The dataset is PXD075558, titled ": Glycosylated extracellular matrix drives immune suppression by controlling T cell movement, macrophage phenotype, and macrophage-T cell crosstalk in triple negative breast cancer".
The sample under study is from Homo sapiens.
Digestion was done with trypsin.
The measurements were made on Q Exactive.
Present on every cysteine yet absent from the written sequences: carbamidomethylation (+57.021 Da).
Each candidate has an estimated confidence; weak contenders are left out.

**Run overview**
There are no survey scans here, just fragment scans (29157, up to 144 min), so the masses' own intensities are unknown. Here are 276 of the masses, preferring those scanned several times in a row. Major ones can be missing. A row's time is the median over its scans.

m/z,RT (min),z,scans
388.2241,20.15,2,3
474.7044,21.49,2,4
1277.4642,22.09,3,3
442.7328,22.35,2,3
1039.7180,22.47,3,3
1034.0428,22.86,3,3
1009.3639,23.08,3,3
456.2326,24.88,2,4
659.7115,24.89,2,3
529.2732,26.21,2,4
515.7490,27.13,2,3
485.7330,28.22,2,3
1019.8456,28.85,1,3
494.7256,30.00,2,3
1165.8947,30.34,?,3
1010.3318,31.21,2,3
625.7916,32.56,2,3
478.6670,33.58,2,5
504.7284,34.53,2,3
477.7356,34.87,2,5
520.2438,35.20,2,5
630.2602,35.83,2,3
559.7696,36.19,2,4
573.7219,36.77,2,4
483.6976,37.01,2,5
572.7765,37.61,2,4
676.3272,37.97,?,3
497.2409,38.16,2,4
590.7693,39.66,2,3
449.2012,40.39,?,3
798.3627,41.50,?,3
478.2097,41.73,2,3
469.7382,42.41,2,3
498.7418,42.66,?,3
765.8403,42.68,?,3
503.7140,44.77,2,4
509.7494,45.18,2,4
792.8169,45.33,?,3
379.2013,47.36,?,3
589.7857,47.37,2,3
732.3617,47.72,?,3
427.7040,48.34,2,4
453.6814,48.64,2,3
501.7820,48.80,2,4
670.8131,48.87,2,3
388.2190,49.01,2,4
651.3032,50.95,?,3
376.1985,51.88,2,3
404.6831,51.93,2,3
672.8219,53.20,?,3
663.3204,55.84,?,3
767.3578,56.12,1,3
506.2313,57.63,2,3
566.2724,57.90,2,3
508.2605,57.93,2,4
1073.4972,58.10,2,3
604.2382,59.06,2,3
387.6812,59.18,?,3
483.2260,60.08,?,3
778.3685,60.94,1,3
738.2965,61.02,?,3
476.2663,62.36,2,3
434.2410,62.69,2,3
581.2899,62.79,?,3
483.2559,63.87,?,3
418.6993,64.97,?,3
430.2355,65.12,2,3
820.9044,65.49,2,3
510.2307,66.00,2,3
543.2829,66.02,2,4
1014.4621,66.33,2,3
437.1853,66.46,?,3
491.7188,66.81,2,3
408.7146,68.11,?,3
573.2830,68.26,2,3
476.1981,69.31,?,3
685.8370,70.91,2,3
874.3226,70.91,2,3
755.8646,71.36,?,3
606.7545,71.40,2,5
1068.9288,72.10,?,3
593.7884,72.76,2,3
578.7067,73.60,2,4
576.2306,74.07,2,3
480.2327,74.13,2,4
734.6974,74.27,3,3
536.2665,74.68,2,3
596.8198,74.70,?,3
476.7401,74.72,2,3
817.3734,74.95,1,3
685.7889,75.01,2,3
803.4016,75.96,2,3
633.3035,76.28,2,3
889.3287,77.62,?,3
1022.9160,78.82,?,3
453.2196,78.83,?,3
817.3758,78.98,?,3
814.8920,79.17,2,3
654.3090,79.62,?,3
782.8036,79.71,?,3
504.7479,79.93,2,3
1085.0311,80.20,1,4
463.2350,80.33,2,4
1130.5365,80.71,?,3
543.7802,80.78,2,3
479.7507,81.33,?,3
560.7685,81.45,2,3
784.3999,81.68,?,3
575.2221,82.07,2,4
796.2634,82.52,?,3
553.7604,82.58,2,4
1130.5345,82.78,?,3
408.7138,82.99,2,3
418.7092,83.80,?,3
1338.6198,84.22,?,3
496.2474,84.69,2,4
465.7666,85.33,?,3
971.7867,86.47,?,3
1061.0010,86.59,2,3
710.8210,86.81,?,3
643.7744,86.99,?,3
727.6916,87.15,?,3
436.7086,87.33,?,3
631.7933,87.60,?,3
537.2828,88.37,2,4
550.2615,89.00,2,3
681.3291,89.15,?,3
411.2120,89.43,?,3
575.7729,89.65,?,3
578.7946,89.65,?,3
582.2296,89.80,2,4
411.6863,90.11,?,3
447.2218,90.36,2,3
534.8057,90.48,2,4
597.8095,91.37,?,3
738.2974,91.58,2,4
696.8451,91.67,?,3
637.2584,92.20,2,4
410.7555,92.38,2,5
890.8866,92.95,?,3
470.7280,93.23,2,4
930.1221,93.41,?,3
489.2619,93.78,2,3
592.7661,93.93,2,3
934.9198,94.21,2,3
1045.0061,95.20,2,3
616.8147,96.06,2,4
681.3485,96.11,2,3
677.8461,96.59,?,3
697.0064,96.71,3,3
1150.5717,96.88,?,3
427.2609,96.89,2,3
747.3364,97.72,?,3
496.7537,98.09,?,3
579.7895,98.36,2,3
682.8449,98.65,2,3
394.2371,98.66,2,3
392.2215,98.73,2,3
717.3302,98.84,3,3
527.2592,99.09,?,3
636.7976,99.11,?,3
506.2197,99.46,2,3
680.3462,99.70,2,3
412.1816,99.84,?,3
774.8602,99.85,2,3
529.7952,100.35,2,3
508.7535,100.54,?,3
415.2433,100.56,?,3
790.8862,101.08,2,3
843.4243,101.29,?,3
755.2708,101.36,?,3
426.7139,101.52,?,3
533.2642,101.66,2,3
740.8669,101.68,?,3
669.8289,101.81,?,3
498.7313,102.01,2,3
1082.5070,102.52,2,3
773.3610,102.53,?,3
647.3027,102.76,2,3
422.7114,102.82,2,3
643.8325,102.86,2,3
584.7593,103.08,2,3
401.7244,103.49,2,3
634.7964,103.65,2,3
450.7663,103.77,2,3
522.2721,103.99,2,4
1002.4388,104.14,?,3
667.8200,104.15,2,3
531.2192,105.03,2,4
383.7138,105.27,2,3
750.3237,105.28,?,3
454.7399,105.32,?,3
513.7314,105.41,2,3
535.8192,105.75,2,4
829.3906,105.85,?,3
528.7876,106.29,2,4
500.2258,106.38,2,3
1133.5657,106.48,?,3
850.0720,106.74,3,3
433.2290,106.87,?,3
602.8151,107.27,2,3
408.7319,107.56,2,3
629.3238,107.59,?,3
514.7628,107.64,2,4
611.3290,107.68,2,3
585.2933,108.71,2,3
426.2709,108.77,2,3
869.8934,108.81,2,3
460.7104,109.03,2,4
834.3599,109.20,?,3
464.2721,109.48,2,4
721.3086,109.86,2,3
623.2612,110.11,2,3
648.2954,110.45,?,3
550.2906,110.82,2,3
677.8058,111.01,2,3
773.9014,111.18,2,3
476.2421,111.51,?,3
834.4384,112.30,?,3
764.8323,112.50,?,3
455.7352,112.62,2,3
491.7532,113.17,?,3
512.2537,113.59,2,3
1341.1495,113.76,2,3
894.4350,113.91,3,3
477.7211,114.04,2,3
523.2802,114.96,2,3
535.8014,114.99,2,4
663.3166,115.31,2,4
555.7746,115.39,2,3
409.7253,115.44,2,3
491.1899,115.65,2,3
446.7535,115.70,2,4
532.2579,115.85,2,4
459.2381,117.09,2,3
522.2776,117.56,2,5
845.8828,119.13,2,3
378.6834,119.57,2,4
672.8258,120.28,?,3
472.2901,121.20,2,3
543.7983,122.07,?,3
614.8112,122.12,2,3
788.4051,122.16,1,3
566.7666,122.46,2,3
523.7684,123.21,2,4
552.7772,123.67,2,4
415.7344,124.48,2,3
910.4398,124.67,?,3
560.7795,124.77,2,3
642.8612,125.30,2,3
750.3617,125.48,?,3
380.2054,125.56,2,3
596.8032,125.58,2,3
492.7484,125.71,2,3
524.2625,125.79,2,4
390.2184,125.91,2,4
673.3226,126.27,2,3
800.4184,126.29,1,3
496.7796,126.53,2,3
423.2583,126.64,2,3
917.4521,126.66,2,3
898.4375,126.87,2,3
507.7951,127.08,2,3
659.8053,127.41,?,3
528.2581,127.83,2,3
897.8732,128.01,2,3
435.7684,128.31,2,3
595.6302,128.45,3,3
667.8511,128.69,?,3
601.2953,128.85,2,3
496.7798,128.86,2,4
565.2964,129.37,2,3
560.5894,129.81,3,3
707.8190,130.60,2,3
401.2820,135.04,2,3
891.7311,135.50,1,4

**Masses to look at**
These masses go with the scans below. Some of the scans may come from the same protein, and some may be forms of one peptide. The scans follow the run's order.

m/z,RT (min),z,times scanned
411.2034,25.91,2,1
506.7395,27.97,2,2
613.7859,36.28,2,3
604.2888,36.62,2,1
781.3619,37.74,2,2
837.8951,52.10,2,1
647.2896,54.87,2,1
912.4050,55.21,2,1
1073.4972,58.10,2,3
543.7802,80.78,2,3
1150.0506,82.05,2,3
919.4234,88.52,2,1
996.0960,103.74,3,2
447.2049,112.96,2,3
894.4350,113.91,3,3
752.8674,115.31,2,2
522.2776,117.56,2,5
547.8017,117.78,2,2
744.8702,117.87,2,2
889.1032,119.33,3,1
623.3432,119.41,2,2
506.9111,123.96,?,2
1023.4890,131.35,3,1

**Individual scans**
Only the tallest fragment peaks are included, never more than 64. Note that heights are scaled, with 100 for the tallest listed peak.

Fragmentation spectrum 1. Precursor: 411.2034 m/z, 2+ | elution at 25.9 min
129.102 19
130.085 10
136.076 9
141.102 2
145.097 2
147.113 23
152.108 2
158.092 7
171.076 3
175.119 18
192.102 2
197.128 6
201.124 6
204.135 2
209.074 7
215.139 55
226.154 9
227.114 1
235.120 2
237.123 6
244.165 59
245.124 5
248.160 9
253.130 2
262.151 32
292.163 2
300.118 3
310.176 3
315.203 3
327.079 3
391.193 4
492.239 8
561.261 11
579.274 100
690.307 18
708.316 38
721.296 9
Peak annotations: 158.092 (y1-NH3) | 175.119 (y1) | 215.139 (a2) | 245.124 (y2-NH3) | 262.151 (y2) | 391.193 (y3) | 492.239 (y4) | 561.261 (y5-H2O) | 579.274 (y5) | 690.307 (y6-H2O) | 708.316 (y6)
Proposed peptides:
  LESTESR [99%]
Protein: Prelamin-A/C (LMNA, P02545)

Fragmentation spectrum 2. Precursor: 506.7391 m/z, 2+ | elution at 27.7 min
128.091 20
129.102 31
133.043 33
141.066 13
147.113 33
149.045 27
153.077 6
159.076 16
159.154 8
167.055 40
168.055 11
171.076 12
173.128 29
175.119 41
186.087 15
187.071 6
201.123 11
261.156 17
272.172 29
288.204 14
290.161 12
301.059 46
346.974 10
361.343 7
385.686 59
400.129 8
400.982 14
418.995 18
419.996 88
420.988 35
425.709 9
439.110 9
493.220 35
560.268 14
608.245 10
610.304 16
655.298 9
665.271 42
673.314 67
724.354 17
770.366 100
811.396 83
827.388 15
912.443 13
Peak annotations: 129.102 (y1-H2O) | 147.113 (y1) | 186.087 (b3) | 261.156 (y3) | 385.686 (y8++) | 560.268 (y6) | 655.298 (y7-H2O) | 673.314 (y7) | 770.366 (y8) | 827.388 (y9)
Proposed peptides:
  GGAGPP(ox)GP(ox)EGGK [75%]
  something unlisted [25%]
Protein: Collagen alpha-1(III) chain (COL3A1, P02461), if the peptide is right

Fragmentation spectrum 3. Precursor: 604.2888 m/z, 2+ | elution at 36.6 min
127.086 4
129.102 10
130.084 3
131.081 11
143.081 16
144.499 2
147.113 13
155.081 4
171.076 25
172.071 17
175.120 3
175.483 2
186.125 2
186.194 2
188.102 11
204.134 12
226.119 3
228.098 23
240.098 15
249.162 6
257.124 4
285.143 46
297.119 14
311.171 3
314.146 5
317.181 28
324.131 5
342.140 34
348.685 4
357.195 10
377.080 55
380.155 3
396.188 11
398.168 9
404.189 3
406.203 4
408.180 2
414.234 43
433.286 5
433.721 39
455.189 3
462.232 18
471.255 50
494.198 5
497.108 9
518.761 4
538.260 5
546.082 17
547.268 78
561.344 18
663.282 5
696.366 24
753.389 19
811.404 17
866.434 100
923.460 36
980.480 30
Peak annotations: 127.086 (int GP-CO) | 129.102 (y1-H2O) | 130.084 (y1-NH3) | 143.081 (int GP(ox)-CO) | 147.113 (y1) | 155.081 (int GP) | 171.076 (int GP(ox)) | 186.125 (y2-H2O) | 204.134 (y2) | 226.119 (int PQ) | 228.098 (b3) | 314.146 (a5) | 317.181 (y3) | 324.131 (b5-H2O) | 342.140 (b5) | 348.685 (y7++) | 396.188 (int P(ox)GPQ) | 398.168 (int P(ox)GGP(ox)G) | 414.234 (y4) | 433.721 (y9++) | 455.189 (b6) | 462.232 (y10++) | 471.255 (y5) | 494.198 (b7-H2O) | 547.268 (y12++) | 696.366 (y7) | 753.389 (y8) | 866.434 (y9) | 923.460 (y10) | 980.480 (y11)
Proposed peptides:
  GGP(ox)GGP(ox)GPQGPP(ox)GK [75%]
  something unlisted [25%]
Protein: Collagen alpha-1(III) chain (COL3A1, P02461), if the peptide is right

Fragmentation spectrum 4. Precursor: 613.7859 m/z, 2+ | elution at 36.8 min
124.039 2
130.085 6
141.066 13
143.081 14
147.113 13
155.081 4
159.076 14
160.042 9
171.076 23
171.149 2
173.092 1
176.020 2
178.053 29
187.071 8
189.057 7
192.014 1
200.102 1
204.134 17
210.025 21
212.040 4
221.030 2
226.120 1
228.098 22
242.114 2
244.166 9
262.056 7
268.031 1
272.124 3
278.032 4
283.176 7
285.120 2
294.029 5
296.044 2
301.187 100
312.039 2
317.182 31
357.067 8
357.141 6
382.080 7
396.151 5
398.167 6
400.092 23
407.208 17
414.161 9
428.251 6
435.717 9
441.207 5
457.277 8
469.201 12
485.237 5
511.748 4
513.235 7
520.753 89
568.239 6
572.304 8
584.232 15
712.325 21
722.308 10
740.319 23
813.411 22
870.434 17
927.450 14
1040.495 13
Peak annotations: 130.085 (y1-NH3) | 143.081 (int P(ox)G-CO) | 147.113 (y1) | 155.081 (int PG) | 159.076 (a2) | 171.076 (int P(ox)G) | 187.071 (b2) | 204.134 (y2) | 228.098 (int P(ox)GG) | 242.114 (int P(ox)GA) | 272.124 (a3) | 283.176 (y3-H2O) | 285.120 (int GGP(ox)G) | 301.187 (y3) | 357.141 (b4) | 396.151 (b5-H2O) | 398.167 (int P(ox)GGP(ox)G) | 407.208 (y9++) | 414.161 (b5) | 435.717 (y10++) | 457.277 (y5) | 469.201 (int P(ox)GGP(ox)GA) | 511.748 (y12-H2O++) | 520.753 (y12++) | 572.304 (y6) | 584.232 (b7) | 813.411 (y9) | 870.434 (y10) | 927.450 (y11) | 1040.495 (y12)
Proposed peptides:
  GEP(ox)GGP(ox)GADGVPGK [75%]
  something unlisted [25%]
Protein: Collagen alpha-1(III) chain (COL3A1, P02461), if the peptide is right

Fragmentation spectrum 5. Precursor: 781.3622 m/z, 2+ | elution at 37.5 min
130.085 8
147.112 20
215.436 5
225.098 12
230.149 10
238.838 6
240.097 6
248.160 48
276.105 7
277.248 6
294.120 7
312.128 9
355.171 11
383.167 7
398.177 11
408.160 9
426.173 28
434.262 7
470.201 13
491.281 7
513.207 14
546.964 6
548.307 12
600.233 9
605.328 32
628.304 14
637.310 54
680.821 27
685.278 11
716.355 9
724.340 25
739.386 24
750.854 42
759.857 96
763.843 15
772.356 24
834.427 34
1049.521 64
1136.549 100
Peak annotations: 130.085 (y1-NH3) | 147.112 (y1) | 225.098 (int SH) | 230.149 (y2-H2O) | 248.160 (y2) | 294.120 (int SSH-H2O) | 312.128 (int SSH) | 398.177 (a4) | 408.160 (b4-H2O) | 426.173 (b4) | 434.262 (y4) | 470.201 (b9-H2O++) | 491.281 (y5) | 513.207 (b5) | 548.307 (y6) | 600.233 (b6) | 605.328 (y7) | 628.304 (y13-H2O++) | 637.310 (y13++) | 680.821 (y14++) | 716.355 (y8-NH3) | 724.340 (y15++) | 772.356 (parent-H2O++) | 834.427 (y9) | 1049.521 (y11) | 1136.549 (y12)
Proposed peptides:
  (carb)-ASSHSSQTQGGGSVTK [90%]
Protein: Prelamin-A/C (LMNA, P02545)

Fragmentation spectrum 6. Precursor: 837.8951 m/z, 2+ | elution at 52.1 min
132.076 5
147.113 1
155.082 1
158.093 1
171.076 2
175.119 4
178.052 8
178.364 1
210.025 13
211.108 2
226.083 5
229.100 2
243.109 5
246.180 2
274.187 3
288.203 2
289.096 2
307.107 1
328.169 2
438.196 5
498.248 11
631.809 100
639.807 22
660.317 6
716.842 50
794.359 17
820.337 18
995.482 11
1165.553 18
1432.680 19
Peak annotations: 155.082 (int GP) | 158.093 (y1-NH3) | 171.076 (int P(ox)G) | 175.119 (y1) | 211.108 (int PP(ox)) | 226.083 (b2-NH3) | 243.109 (b2) | 438.196 (int P(ox)GPP(ox)G) | 498.248 (y11++) | 631.809 (y14++) | 660.317 (y15++) | 716.842 (y16++) | 995.482 (y11) | 1165.553 (y13) | 1432.680 (y16)
Proposed peptides:
  NQP(ox)GPP(ox)GPP(ox)GPP(ox)GSAGAR [30%]
  something unlisted [70%]
Protein: Collagen alpha-1(XII) chain (COL12A1, Q99715), if the peptide is right

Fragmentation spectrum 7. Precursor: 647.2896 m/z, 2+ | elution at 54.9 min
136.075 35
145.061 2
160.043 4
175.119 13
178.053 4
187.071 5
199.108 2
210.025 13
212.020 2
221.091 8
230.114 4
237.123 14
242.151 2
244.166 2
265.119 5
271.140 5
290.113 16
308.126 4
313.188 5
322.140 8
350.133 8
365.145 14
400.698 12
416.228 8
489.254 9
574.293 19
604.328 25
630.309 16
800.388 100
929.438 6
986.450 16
Peak annotations: 136.075 (immonium Y) | 145.061 (b1) | 175.119 (y1) | 187.071 (int GE) | 221.091 (int YG) | 290.113 (b2-H2O) | 308.126 (b2) | 350.133 (int YGE) | 365.145 (b3) | 400.698 (y8++) | 416.228 (y4) | 574.293 (y6) | 800.388 (y8) | 929.438 (y9) | 986.450 (y10)
Proposed peptides:
  (carb)-TYGEPESAGPSR [90%]
Protein: Emerin (EMD, P50402)

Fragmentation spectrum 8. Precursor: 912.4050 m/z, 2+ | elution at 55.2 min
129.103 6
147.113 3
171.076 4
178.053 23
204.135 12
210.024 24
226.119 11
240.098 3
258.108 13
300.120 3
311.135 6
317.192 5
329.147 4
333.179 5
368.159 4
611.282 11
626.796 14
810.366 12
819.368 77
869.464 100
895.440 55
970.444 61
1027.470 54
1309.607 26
Peak annotations: 129.103 (y1-H2O) | 147.113 (y1) | 171.076 (int P(ox)G) | 204.135 (y2) | 226.119 (int PQ) | 240.098 (int P(ox)GS-H2O) | 258.108 (int P(ox)GS) | 300.120 (b3) | 329.147 (int P(ox)GSA) | 333.179 (y3) | 626.796 (y13++) | 810.366 (y18-H2O++) | 819.368 (y18++) | 970.444 (y10) | 1027.470 (y11) | 1309.607 (y14)
Proposed peptides:
  GEP(ox)GSAGPQGPP(ox)GPSGEEGK [35%]
  something unlisted [65%]
Protein: Collagen alpha-2(I) chain (COL1A2, P08123), if the peptide is right

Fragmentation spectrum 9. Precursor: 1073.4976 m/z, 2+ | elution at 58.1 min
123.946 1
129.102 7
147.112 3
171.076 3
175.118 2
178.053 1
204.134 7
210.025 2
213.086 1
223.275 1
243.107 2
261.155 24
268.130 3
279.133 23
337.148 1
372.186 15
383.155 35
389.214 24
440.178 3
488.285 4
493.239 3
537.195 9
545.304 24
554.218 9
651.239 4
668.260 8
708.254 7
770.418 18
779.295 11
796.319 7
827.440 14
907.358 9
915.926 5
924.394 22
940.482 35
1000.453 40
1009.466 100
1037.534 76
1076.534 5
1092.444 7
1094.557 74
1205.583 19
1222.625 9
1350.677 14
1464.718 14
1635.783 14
Peak annotations: 129.102 (y1-H2O) | 147.112 (y1) | 171.076 (int P(ox)G) | 204.134 (y2) | 213.086 (int PD) | 243.107 (int NGA) | 261.155 (y3) | 268.130 (int P(ox)GP) | 372.186 (y4-NH3) | 383.155 (int P(ox)GPD) | 389.214 (y4) | 440.178 (int P(ox)GPDG) | 488.285 (y5) | 493.239 (int PP(ox)GPQ) | 545.304 (y6) | 554.218 (int P(ox)GPDGN) | 770.418 (y8) | 779.295 (b9-NH3) | 796.319 (b9) | 827.440 (y9) | 907.358 (b11-NH3) | 915.926 (y20-NH3++) | 940.482 (y10) | 1000.453 (y22-H2O++) | 1009.466 (y22++) | 1037.534 (y11) | 1092.444 (b13-NH3) | 1094.557 (y12) | 1205.583 (y13-NH3) | 1222.625 (y13) | 1350.677 (y15) | 1464.718 (y16) | 1635.783 (y18)
Proposed peptides:
  GAP(ox)GPDGNNGAQGPP(ox)GPQGVQGGK [65%]
  something unlisted [35%]
Protein: Collagen alpha-2(I) chain (COL1A2, P08123), if the peptide is right

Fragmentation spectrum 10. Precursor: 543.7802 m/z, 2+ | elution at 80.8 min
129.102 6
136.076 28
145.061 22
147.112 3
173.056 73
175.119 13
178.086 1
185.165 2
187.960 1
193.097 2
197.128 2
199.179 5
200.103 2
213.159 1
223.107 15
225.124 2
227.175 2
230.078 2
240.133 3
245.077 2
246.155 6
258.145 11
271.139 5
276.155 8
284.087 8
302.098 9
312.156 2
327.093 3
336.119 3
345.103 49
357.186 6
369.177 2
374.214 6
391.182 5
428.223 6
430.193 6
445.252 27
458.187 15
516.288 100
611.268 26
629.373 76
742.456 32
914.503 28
Peak annotations: 145.061 (a1) | 173.056 (b1) | 175.119 (y1) | 199.179 (int LI-CO) | 200.103 (int AQ) | 227.175 (int LI) | 230.078 (b2) | 246.155 (y2) | 271.139 (int AAQ) | 327.093 (b3-H2O) | 345.103 (b3) | 357.186 (y3-NH3) | 374.214 (y3) | 428.223 (y4-NH3) | 430.193 (a4) | 445.252 (y4) | 458.187 (b4) | 516.288 (y5) | 629.373 (y6) | 742.456 (y7) | 914.503 (y9)
Proposed peptides:
  (carb)-EGDLIAAQAR [90%]
Protein: Prelamin-A/C (LMNA, P02545)

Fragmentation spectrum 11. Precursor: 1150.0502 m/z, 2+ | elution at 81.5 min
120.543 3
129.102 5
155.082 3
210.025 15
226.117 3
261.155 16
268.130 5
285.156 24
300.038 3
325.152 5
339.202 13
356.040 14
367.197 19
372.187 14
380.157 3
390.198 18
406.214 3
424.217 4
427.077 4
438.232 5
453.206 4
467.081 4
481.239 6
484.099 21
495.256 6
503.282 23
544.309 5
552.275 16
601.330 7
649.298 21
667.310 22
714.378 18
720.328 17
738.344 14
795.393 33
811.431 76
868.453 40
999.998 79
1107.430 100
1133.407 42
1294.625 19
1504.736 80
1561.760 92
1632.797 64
Peak annotations: 129.102 (y1-H2O) | 155.082 (int GP) | 226.117 (int AGP) | 268.130 (int GPP(ox)) | 285.156 (int QGV) | 325.152 (int GGPP(ox)) | 367.197 (int PP(ox)GV) | 380.157 (b5-H2O) | 438.232 (int PP(ox)GVA) | 495.256 (int PP(ox)GVAG) | 544.309 (y5) | 601.330 (y6) | 649.298 (b8-H2O) | 667.310 (b8) | 714.378 (y7) | 720.328 (b9-H2O) | 738.344 (b9) | 811.431 (y8) | 868.453 (y9) | 999.998 (y23++) | 1504.736 (y17) | 1561.760 (y18) | 1632.797 (y19)
Proposed peptides:
  GEGGPP(ox)GVAGPP(ox)GGSGPAGPP(ox)GP(ox)QGVK [35%]
  something unlisted [65%]
Protein: Collagen alpha-1(III) chain (COL3A1, P02461), if the peptide is right

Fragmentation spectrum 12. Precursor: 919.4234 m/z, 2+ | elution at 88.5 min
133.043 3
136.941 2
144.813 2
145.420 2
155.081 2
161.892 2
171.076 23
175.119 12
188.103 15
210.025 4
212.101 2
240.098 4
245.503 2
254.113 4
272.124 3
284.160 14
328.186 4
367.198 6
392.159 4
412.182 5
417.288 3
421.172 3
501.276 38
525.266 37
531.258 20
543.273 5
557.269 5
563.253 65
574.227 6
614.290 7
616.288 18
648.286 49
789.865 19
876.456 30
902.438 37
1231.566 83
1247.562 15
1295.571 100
Peak annotations: 155.081 (int GP) | 171.076 (int P(ox)G) | 175.119 (y1) | 254.113 (int GTP(ox)-H2O) | 272.124 (int GTP(ox)) | 284.160 (int P(ox)GL) | 412.182 (b5-H2O) | 525.266 (b6-H2O) | 531.258 (y11-CH4SO++) | 543.273 (b6) | 557.269 (y5) | 563.253 (y11++) | 614.290 (y6) | 616.288 (y13-CH4SO++) | 648.286 (y13++) | 789.865 (y16++) | 1231.566 (y13-CH4SO) | 1295.571 (y13)
Proposed peptides:
  TGTP(ox)GLP(ox)GPP(ox)GPM(ox)GPP(ox)GDR [20%]
  TGTP(ox)GLP(ox)GP(ox)P(ox)GPMGPP(ox)GDR [5%]
  TGTP(ox)GLP(ox)GPP(ox)GP(ox)MGPP(ox)GDR [5%]
  something unlisted [70%]
These differ only in where the modification sits.
Protein: Collagen alpha-1(XII) chain (COL12A1, Q99715), if the peptide is right

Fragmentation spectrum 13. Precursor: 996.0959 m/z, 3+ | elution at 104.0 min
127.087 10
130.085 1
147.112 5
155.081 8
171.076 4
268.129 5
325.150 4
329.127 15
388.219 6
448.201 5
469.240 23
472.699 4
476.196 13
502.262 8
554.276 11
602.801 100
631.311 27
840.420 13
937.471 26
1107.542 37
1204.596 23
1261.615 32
Peak annotations: 127.087 (int GP-CO) | 130.085 (y1-NH3) | 147.112 (y1) | 155.081 (int GP) | 171.076 (int P(ox)G) | 268.129 (int GPP(ox)) | 325.150 (int GPP(ox)G) | 329.127 (b3) | 388.219 (y4) | 448.201 (a4) | 469.240 (y11++) | 476.196 (b4) | 502.262 (y6) | 554.276 (y13++) | 602.801 (y14++) | 631.311 (y15++) | 840.420 (y10) | 937.471 (y11) | 1107.542 (y13) | 1204.596 (y14) | 1261.615 (y15)
Proposed peptides:
  CPAFPNSCTCTQDSVGPP(ox)GPP(ox)GPAGGP(ox)GAK [35%]
  something unlisted [65%]
Protein: Collagen alpha-1(XII) chain (COL12A1, Q99715), if the peptide is right

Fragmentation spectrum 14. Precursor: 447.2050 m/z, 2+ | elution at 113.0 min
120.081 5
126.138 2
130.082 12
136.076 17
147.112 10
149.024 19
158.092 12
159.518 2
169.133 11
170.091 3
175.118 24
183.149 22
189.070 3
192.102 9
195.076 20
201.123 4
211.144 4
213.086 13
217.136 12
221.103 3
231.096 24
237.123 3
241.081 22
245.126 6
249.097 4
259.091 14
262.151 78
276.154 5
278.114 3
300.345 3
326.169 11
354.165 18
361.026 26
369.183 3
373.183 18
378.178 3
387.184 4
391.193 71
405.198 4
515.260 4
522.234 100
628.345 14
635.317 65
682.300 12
Peak annotations: 158.092 (y1-NH3) | 175.118 (y1) | 231.096 (a2) | 241.081 (b2-H2O) | 245.126 (y2-NH3) | 259.091 (b2) | 262.151 (y2) | 354.165 (b3-H2O) | 373.183 (y3-H2O) | 391.193 (y3) | 522.234 (y4) | 635.317 (y5)
Proposed peptides:
  EELMESR [99%]
Protein: Lamin-B1 (LMNB1, P20700)

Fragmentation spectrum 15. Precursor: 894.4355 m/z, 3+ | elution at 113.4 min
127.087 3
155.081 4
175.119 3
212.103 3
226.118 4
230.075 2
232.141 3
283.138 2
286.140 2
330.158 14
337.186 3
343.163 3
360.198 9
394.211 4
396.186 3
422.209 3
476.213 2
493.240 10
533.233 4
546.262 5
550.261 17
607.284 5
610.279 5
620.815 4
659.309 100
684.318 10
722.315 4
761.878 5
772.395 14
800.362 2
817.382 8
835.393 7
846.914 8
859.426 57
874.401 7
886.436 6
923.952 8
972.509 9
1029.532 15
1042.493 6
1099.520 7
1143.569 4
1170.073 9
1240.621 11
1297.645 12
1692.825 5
Peak annotations: 127.087 (int GP-CO) | 155.081 (int GP) | 175.119 (y1) | 212.103 (int PN) | 226.118 (int PQ) | 232.141 (y2) | 283.138 (int GPQ) | 286.140 (b3) | 330.158 (y6++) | 343.163 (b4) | 360.198 (y3) | 396.186 (int P(ox)GPQ) | 493.240 (int PP(ox)GPQ) | 546.262 (y5) | 550.261 (int PP(ox)GPQG) | 610.279 (b7) | 620.815 (y12++) | 659.309 (y6) | 761.878 (y15++) | 772.395 (y7) | 817.382 (b9-H2O) | 835.393 (b9) | 846.914 (y17++) | 859.426 (y8) | 874.401 (b10-H2O) | 886.436 (y18-H2O++) | 923.952 (y19++) | 972.509 (y9) | 1029.532 (y10) | 1143.569 (y11) | 1170.073 (y24++) | 1240.621 (y12) | 1297.645 (y13) | 1692.825 (y17)
Proposed peptides:
  GDIGPP(ox)GPQGPP(ox)GPQGPNGLSIP(ox)GEQGR [70%]
  something unlisted [30%]
Protein: Collagen alpha-1(XII) chain (COL12A1, Q99715), if the peptide is right

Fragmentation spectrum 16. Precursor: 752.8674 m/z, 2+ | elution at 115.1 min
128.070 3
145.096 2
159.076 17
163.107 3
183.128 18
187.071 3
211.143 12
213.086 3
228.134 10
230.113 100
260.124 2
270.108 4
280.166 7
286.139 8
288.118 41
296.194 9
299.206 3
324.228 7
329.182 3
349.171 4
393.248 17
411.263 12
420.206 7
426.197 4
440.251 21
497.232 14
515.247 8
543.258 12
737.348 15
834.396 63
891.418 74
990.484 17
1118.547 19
Peak annotations: nothing assigned
Proposed peptides: unassigned

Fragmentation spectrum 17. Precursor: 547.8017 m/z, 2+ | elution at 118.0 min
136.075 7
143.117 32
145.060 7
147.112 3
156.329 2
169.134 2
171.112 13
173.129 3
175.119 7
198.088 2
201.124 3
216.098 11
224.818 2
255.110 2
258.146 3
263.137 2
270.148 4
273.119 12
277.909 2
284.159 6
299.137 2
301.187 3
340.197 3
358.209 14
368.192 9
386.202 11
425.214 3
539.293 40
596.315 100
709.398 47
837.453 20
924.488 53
Peak annotations: 143.117 (a2) | 145.060 (int SG) | 171.112 (b2) | 173.129 (int IS-CO) | 175.119 (y1) | 198.088 (int SGA-H2O) | 201.124 (int IS) | 216.098 (int SGA) | 258.146 (b3) | 358.209 (a5) | 368.192 (b5-H2O) | 386.202 (b5) | 425.214 (y4-NH3) | 539.293 (y5) | 596.315 (y6) | 709.398 (y7) | 837.453 (y9) | 924.488 (y10)
Proposed peptides:
  GISGAIGPP(ox)GPR [70%]
  something unlisted [30%]
Protein: Collagen alpha-1(XII) chain (COL12A1, Q99715), if the peptide is right

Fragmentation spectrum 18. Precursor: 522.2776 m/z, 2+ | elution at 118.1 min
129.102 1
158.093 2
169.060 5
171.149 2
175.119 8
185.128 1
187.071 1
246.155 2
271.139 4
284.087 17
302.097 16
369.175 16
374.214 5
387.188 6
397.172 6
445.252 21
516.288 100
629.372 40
Compared with scan 10, the neutral mass is about 43.01 Da lighter. Recurring here: scan 10's y1, y2, y3, y4, y5 and y6. Moved by the same mass: scan 10's b2 to 187.071, b3 to 302.097.
Peak annotations: 158.093 (y1-NH3) | 169.060 (b2-H2O) | 175.119 (y1) | 185.128 (int IA) | 187.071 (b2) | 246.155 (y2) | 271.139 (int AAQ) | 284.087 (b3-H2O) | 302.097 (b3) | 374.214 (y3) | 397.172 (b4-H2O) | 445.252 (y4) | 516.288 (y5) | 629.372 (y6)
Proposed peptides:
  EGDLIAAQAR [99%]
Protein: Prelamin-A/C (LMNA, P02545)

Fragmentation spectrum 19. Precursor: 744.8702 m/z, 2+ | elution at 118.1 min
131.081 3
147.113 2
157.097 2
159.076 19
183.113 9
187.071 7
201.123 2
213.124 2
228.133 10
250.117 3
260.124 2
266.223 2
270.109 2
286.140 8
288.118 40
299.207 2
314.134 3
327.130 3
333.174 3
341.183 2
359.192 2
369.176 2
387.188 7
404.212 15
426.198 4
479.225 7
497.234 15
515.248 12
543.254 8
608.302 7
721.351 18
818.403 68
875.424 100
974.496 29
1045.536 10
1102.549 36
Peak annotations: 131.081 (a2) | 147.113 (y1) | 157.097 (int VG) | 159.076 (b2) | 187.071 (int GE) | 228.133 (int VGA) | 260.124 (a3) | 270.109 (b3-H2O) | 286.140 (int GEV) | 288.118 (b3) | 333.174 (y3) | 359.192 (a4) | 369.176 (b4-H2O) | 387.188 (b4) | 404.212 (y4) | 426.198 (b5-H2O) | 497.234 (b6-H2O) | 515.248 (b6) | 543.254 (int PP(ox)GFAG) | 608.302 (y6) | 721.351 (y7) | 818.403 (y8) | 875.424 (y9) | 974.496 (y10) | 1045.536 (y11) | 1102.549 (y12)
Proposed peptides:
  TGEVGAVGPP(ox)GFAGEK [75%]
  something unlisted [25%]
Protein: Collagen alpha-2(I) chain (COL1A2, P08123), if the peptide is right

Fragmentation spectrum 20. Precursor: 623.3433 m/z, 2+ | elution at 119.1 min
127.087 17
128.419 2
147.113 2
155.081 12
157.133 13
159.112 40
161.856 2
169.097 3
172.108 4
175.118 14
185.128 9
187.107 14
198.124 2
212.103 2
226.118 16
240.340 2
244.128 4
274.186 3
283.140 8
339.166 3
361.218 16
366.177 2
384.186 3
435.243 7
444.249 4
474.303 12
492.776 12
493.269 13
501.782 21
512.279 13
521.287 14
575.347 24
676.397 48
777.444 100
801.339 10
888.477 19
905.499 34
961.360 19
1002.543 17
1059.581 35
Peak annotations: 127.087 (int GP-CO) | 155.081 (int GP) | 159.112 (a2) | 169.097 (b2-H2O) | 175.118 (y1) | 187.107 (b2) | 226.118 (b3-H2O) | 244.128 (b3) | 274.186 (y2) | 283.140 (int GPQ) | 361.218 (y3) | 384.186 (int GPQT) | 444.249 (y8-H2O++) | 474.303 (y4) | 492.776 (y9-H2O++) | 493.269 (y9-NH3++) | 501.782 (y9++) | 521.287 (y10-H2O++) | 575.347 (y5) | 676.397 (y6) | 777.444 (y7) | 888.477 (y8-NH3) | 905.499 (y8) | 1002.543 (y9) | 1059.581 (y10)
Proposed peptides:
  SVGPQTTTLSVR [99%]
Protein: Collagen alpha-1(XII) chain (COL12A1, Q99715)

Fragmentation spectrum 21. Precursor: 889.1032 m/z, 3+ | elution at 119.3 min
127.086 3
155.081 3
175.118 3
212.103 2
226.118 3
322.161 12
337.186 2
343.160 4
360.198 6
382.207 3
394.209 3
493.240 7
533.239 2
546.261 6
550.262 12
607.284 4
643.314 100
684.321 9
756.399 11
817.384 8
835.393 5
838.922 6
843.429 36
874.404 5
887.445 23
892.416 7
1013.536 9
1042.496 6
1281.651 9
Peak annotations: 127.086 (int GP-CO) | 155.081 (int GP) | 175.118 (y1) | 212.103 (int PN) | 226.118 (int PQ) | 322.161 (y6++) | 343.160 (b4) | 360.198 (y3) | 382.207 (int PNGL) | 493.240 (int PP(ox)GPQ) | 546.261 (y5) | 550.262 (int PP(ox)GPQG) | 643.314 (y6) | 756.399 (y7) | 817.384 (b9-H2O) | 835.393 (b9) | 838.922 (y17++) | 843.429 (y8) | 874.404 (b10-H2O) | 887.445 (y18++) | 892.416 (b10) | 1013.536 (y10) | 1281.651 (y13)
Proposed peptides:
  GDIGPP(ox)GPQGPP(ox)GPQGPNGLSIPGEQGR [30%]
  something unlisted [70%]
Protein: Collagen alpha-1(XII) chain (COL12A1, Q99715), if the peptide is right

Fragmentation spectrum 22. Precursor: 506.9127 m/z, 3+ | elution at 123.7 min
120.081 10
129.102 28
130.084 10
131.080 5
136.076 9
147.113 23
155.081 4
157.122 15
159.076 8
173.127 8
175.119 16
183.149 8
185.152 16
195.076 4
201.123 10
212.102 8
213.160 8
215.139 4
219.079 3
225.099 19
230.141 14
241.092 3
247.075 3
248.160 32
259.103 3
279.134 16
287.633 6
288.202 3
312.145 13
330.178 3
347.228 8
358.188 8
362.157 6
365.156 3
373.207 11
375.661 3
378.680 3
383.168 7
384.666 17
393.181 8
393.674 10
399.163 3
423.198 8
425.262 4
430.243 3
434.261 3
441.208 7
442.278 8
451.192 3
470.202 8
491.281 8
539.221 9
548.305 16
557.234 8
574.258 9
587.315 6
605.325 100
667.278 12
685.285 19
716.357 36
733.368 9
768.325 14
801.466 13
Against scan 5, the neutral mass is about 42.99 Da lighter. Recurring here: scan 5's y1, y2, y4, y5, y6 and y7. Moved by the same mass: that scan's b5 to 470.202, b6 to 557.234.
Peak annotations: 129.102 (y1-H2O) | 130.084 (y1-NH3) | 131.080 (a2) | 147.113 (y1) | 159.076 (b2) | 173.127 (int VT-CO) | 201.123 (int VT) | 225.099 (int SH) | 248.160 (y2) | 259.103 (int GGGS) | 347.228 (y3) | 358.188 (y8-H2O++) | 365.156 (b4-H2O) | 383.168 (b4) | 384.666 (b8-H2O++) | 393.674 (b8++) | 399.163 (int SSHS) | 434.261 (y4) | 470.202 (b5) | 491.281 (y5) | 539.221 (b6-H2O) | 548.305 (y6) | 557.234 (b6) | 587.315 (y7-H2O) | 605.325 (y7) | 667.278 (b7-H2O) | 685.285 (b7) | 716.357 (y8-NH3) | 768.325 (b8-H2O)
Proposed peptides:
  ASSHSSQTQGGGSVTK [90%]
Protein: Prelamin-A/C (LMNA, P02545)

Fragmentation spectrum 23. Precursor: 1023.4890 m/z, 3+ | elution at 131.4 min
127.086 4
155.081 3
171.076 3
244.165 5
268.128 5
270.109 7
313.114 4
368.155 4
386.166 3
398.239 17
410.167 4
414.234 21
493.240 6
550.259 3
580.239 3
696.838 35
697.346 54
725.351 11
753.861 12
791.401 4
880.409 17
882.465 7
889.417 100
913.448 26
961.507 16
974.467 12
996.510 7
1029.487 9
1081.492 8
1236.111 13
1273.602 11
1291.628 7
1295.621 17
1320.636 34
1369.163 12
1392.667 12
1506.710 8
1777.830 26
Peak annotations: 127.086 (int GP-CO) | 155.081 (int GP) | 171.076 (int P(ox)G) | 244.165 (y2) | 268.128 (int GPP(ox)) | 313.114 (b4-H2O) | 386.166 (int P(ox)GTGG) | 398.239 (y4) | 410.167 (b5-H2O) | 493.240 (int PP(ox)GPQ) | 550.259 (int PP(ox)GPQG) | 580.239 (b7-H2O) | 696.838 (y14++) | 697.346 (y7) | 725.351 (y15++) | 753.861 (y16++) | 880.409 (y19-H2O++) | 882.465 (y9) | 889.417 (y19++) | 974.467 (y21++) | 996.510 (y10) | 1029.487 (y22-H2O++) | 1236.111 (y26++) | 1273.602 (b14-H2O) | 1291.628 (b14) | 1295.621 (y13) | 1392.667 (y14) | 1506.710 (y16) | 1777.830 (y19)
Proposed peptides:
  GDTGPP(ox)GPQGLQGLP(ox)GTGGPP(ox)GENGKP(ox)GEPGPK [20%]
  GDTGPP(ox)GPQGLQGLP(ox)GTGGPP(ox)GENGKPGEP(ox)GPK [20%]
  something unlisted [60%]
These differ only in where the modification sits.
Protein: Collagen alpha-1(III) chain (COL3A1, P02461), if the peptide is right

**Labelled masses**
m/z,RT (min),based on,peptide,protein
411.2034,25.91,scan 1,LESTESR,LMNA
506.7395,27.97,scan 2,GGAGPP(ox)GP(ox)EGGK (uncertain),"COL3A1, if the peptide is right"
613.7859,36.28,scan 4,GEP(ox)GGP(ox)GADGVPGK (uncertain),"COL3A1, if the peptide is right"
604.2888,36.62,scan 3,GGP(ox)GGP(ox)GPQGPP(ox)GK (uncertain),"COL3A1, if the peptide is right"
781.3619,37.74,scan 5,(carb)-ASSHSSQTQGGGSVTK,LMNA
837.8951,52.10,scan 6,NQP(ox)GPP(ox)GPP(ox)GPP(ox)GSAGAR (only a guess),"COL12A1, if the peptide is right"
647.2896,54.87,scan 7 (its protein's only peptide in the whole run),(carb)-TYGEPESAGPSR,EMD (rests on one peptide)
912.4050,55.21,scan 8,GEP(ox)GSAGPQGPP(ox)GPSGEEGK (only a guess),"COL1A2, if the peptide is right"
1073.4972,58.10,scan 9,GAP(ox)GPDGNNGAQGPP(ox)GPQGVQGGK (uncertain),"COL1A2, if the peptide is right"
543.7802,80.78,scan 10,(carb)-EGDLIAAQAR,LMNA
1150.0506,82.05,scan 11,GEGGPP(ox)GVAGPP(ox)GGSGPAGPP(ox)GP(ox)QGVK (only a guess),"COL3A1, if the peptide is right"
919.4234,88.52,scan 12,TGTP(ox)GLP(ox)GPP(ox)GPM(ox)GPP(ox)GDR (only a guess),"COL12A1, if the peptide is right"
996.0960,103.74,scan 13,CPAFPNSCTCTQDSVGPP(ox)GPP(ox)GPAGGP(ox)GAK (only a guess),"COL12A1, if the peptide is right"
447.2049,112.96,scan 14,EELMESR,LMNB1
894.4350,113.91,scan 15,GDIGPP(ox)GPQGPP(ox)GPQGPNGLSIP(ox)GEQGR (uncertain),"COL12A1, if the peptide is right"
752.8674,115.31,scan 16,not assigned,-
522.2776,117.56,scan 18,EGDLIAAQAR,LMNA
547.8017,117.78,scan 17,GISGAIGPP(ox)GPR (uncertain),"COL12A1, if the peptide is right"
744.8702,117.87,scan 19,TGEVGAVGPP(ox)GFAGEK (uncertain),"COL1A2, if the peptide is right"
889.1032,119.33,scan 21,GDIGPP(ox)GPQGPP(ox)GPQGPNGLSIPGEQGR (only a guess),"COL12A1, if the peptide is right"
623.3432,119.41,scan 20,SVGPQTTTLSVR,COL12A1
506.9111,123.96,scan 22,ASSHSSQTQGGGSVTK,LMNA
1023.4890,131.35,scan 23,GDTGPP(ox)GPQGLQGLP(ox)GTGGPP(ox)GENGKP(ox)GEPGPK (only a guess),"COL3A1, if the peptide is right"

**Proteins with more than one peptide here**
- Scans 1, 5, 10, 18 and 22: 3 peptides of Prelamin-A/C (LMNA, P02545). These scans cover residues 124-133, 402-417 and 421-427 of its 664 residues.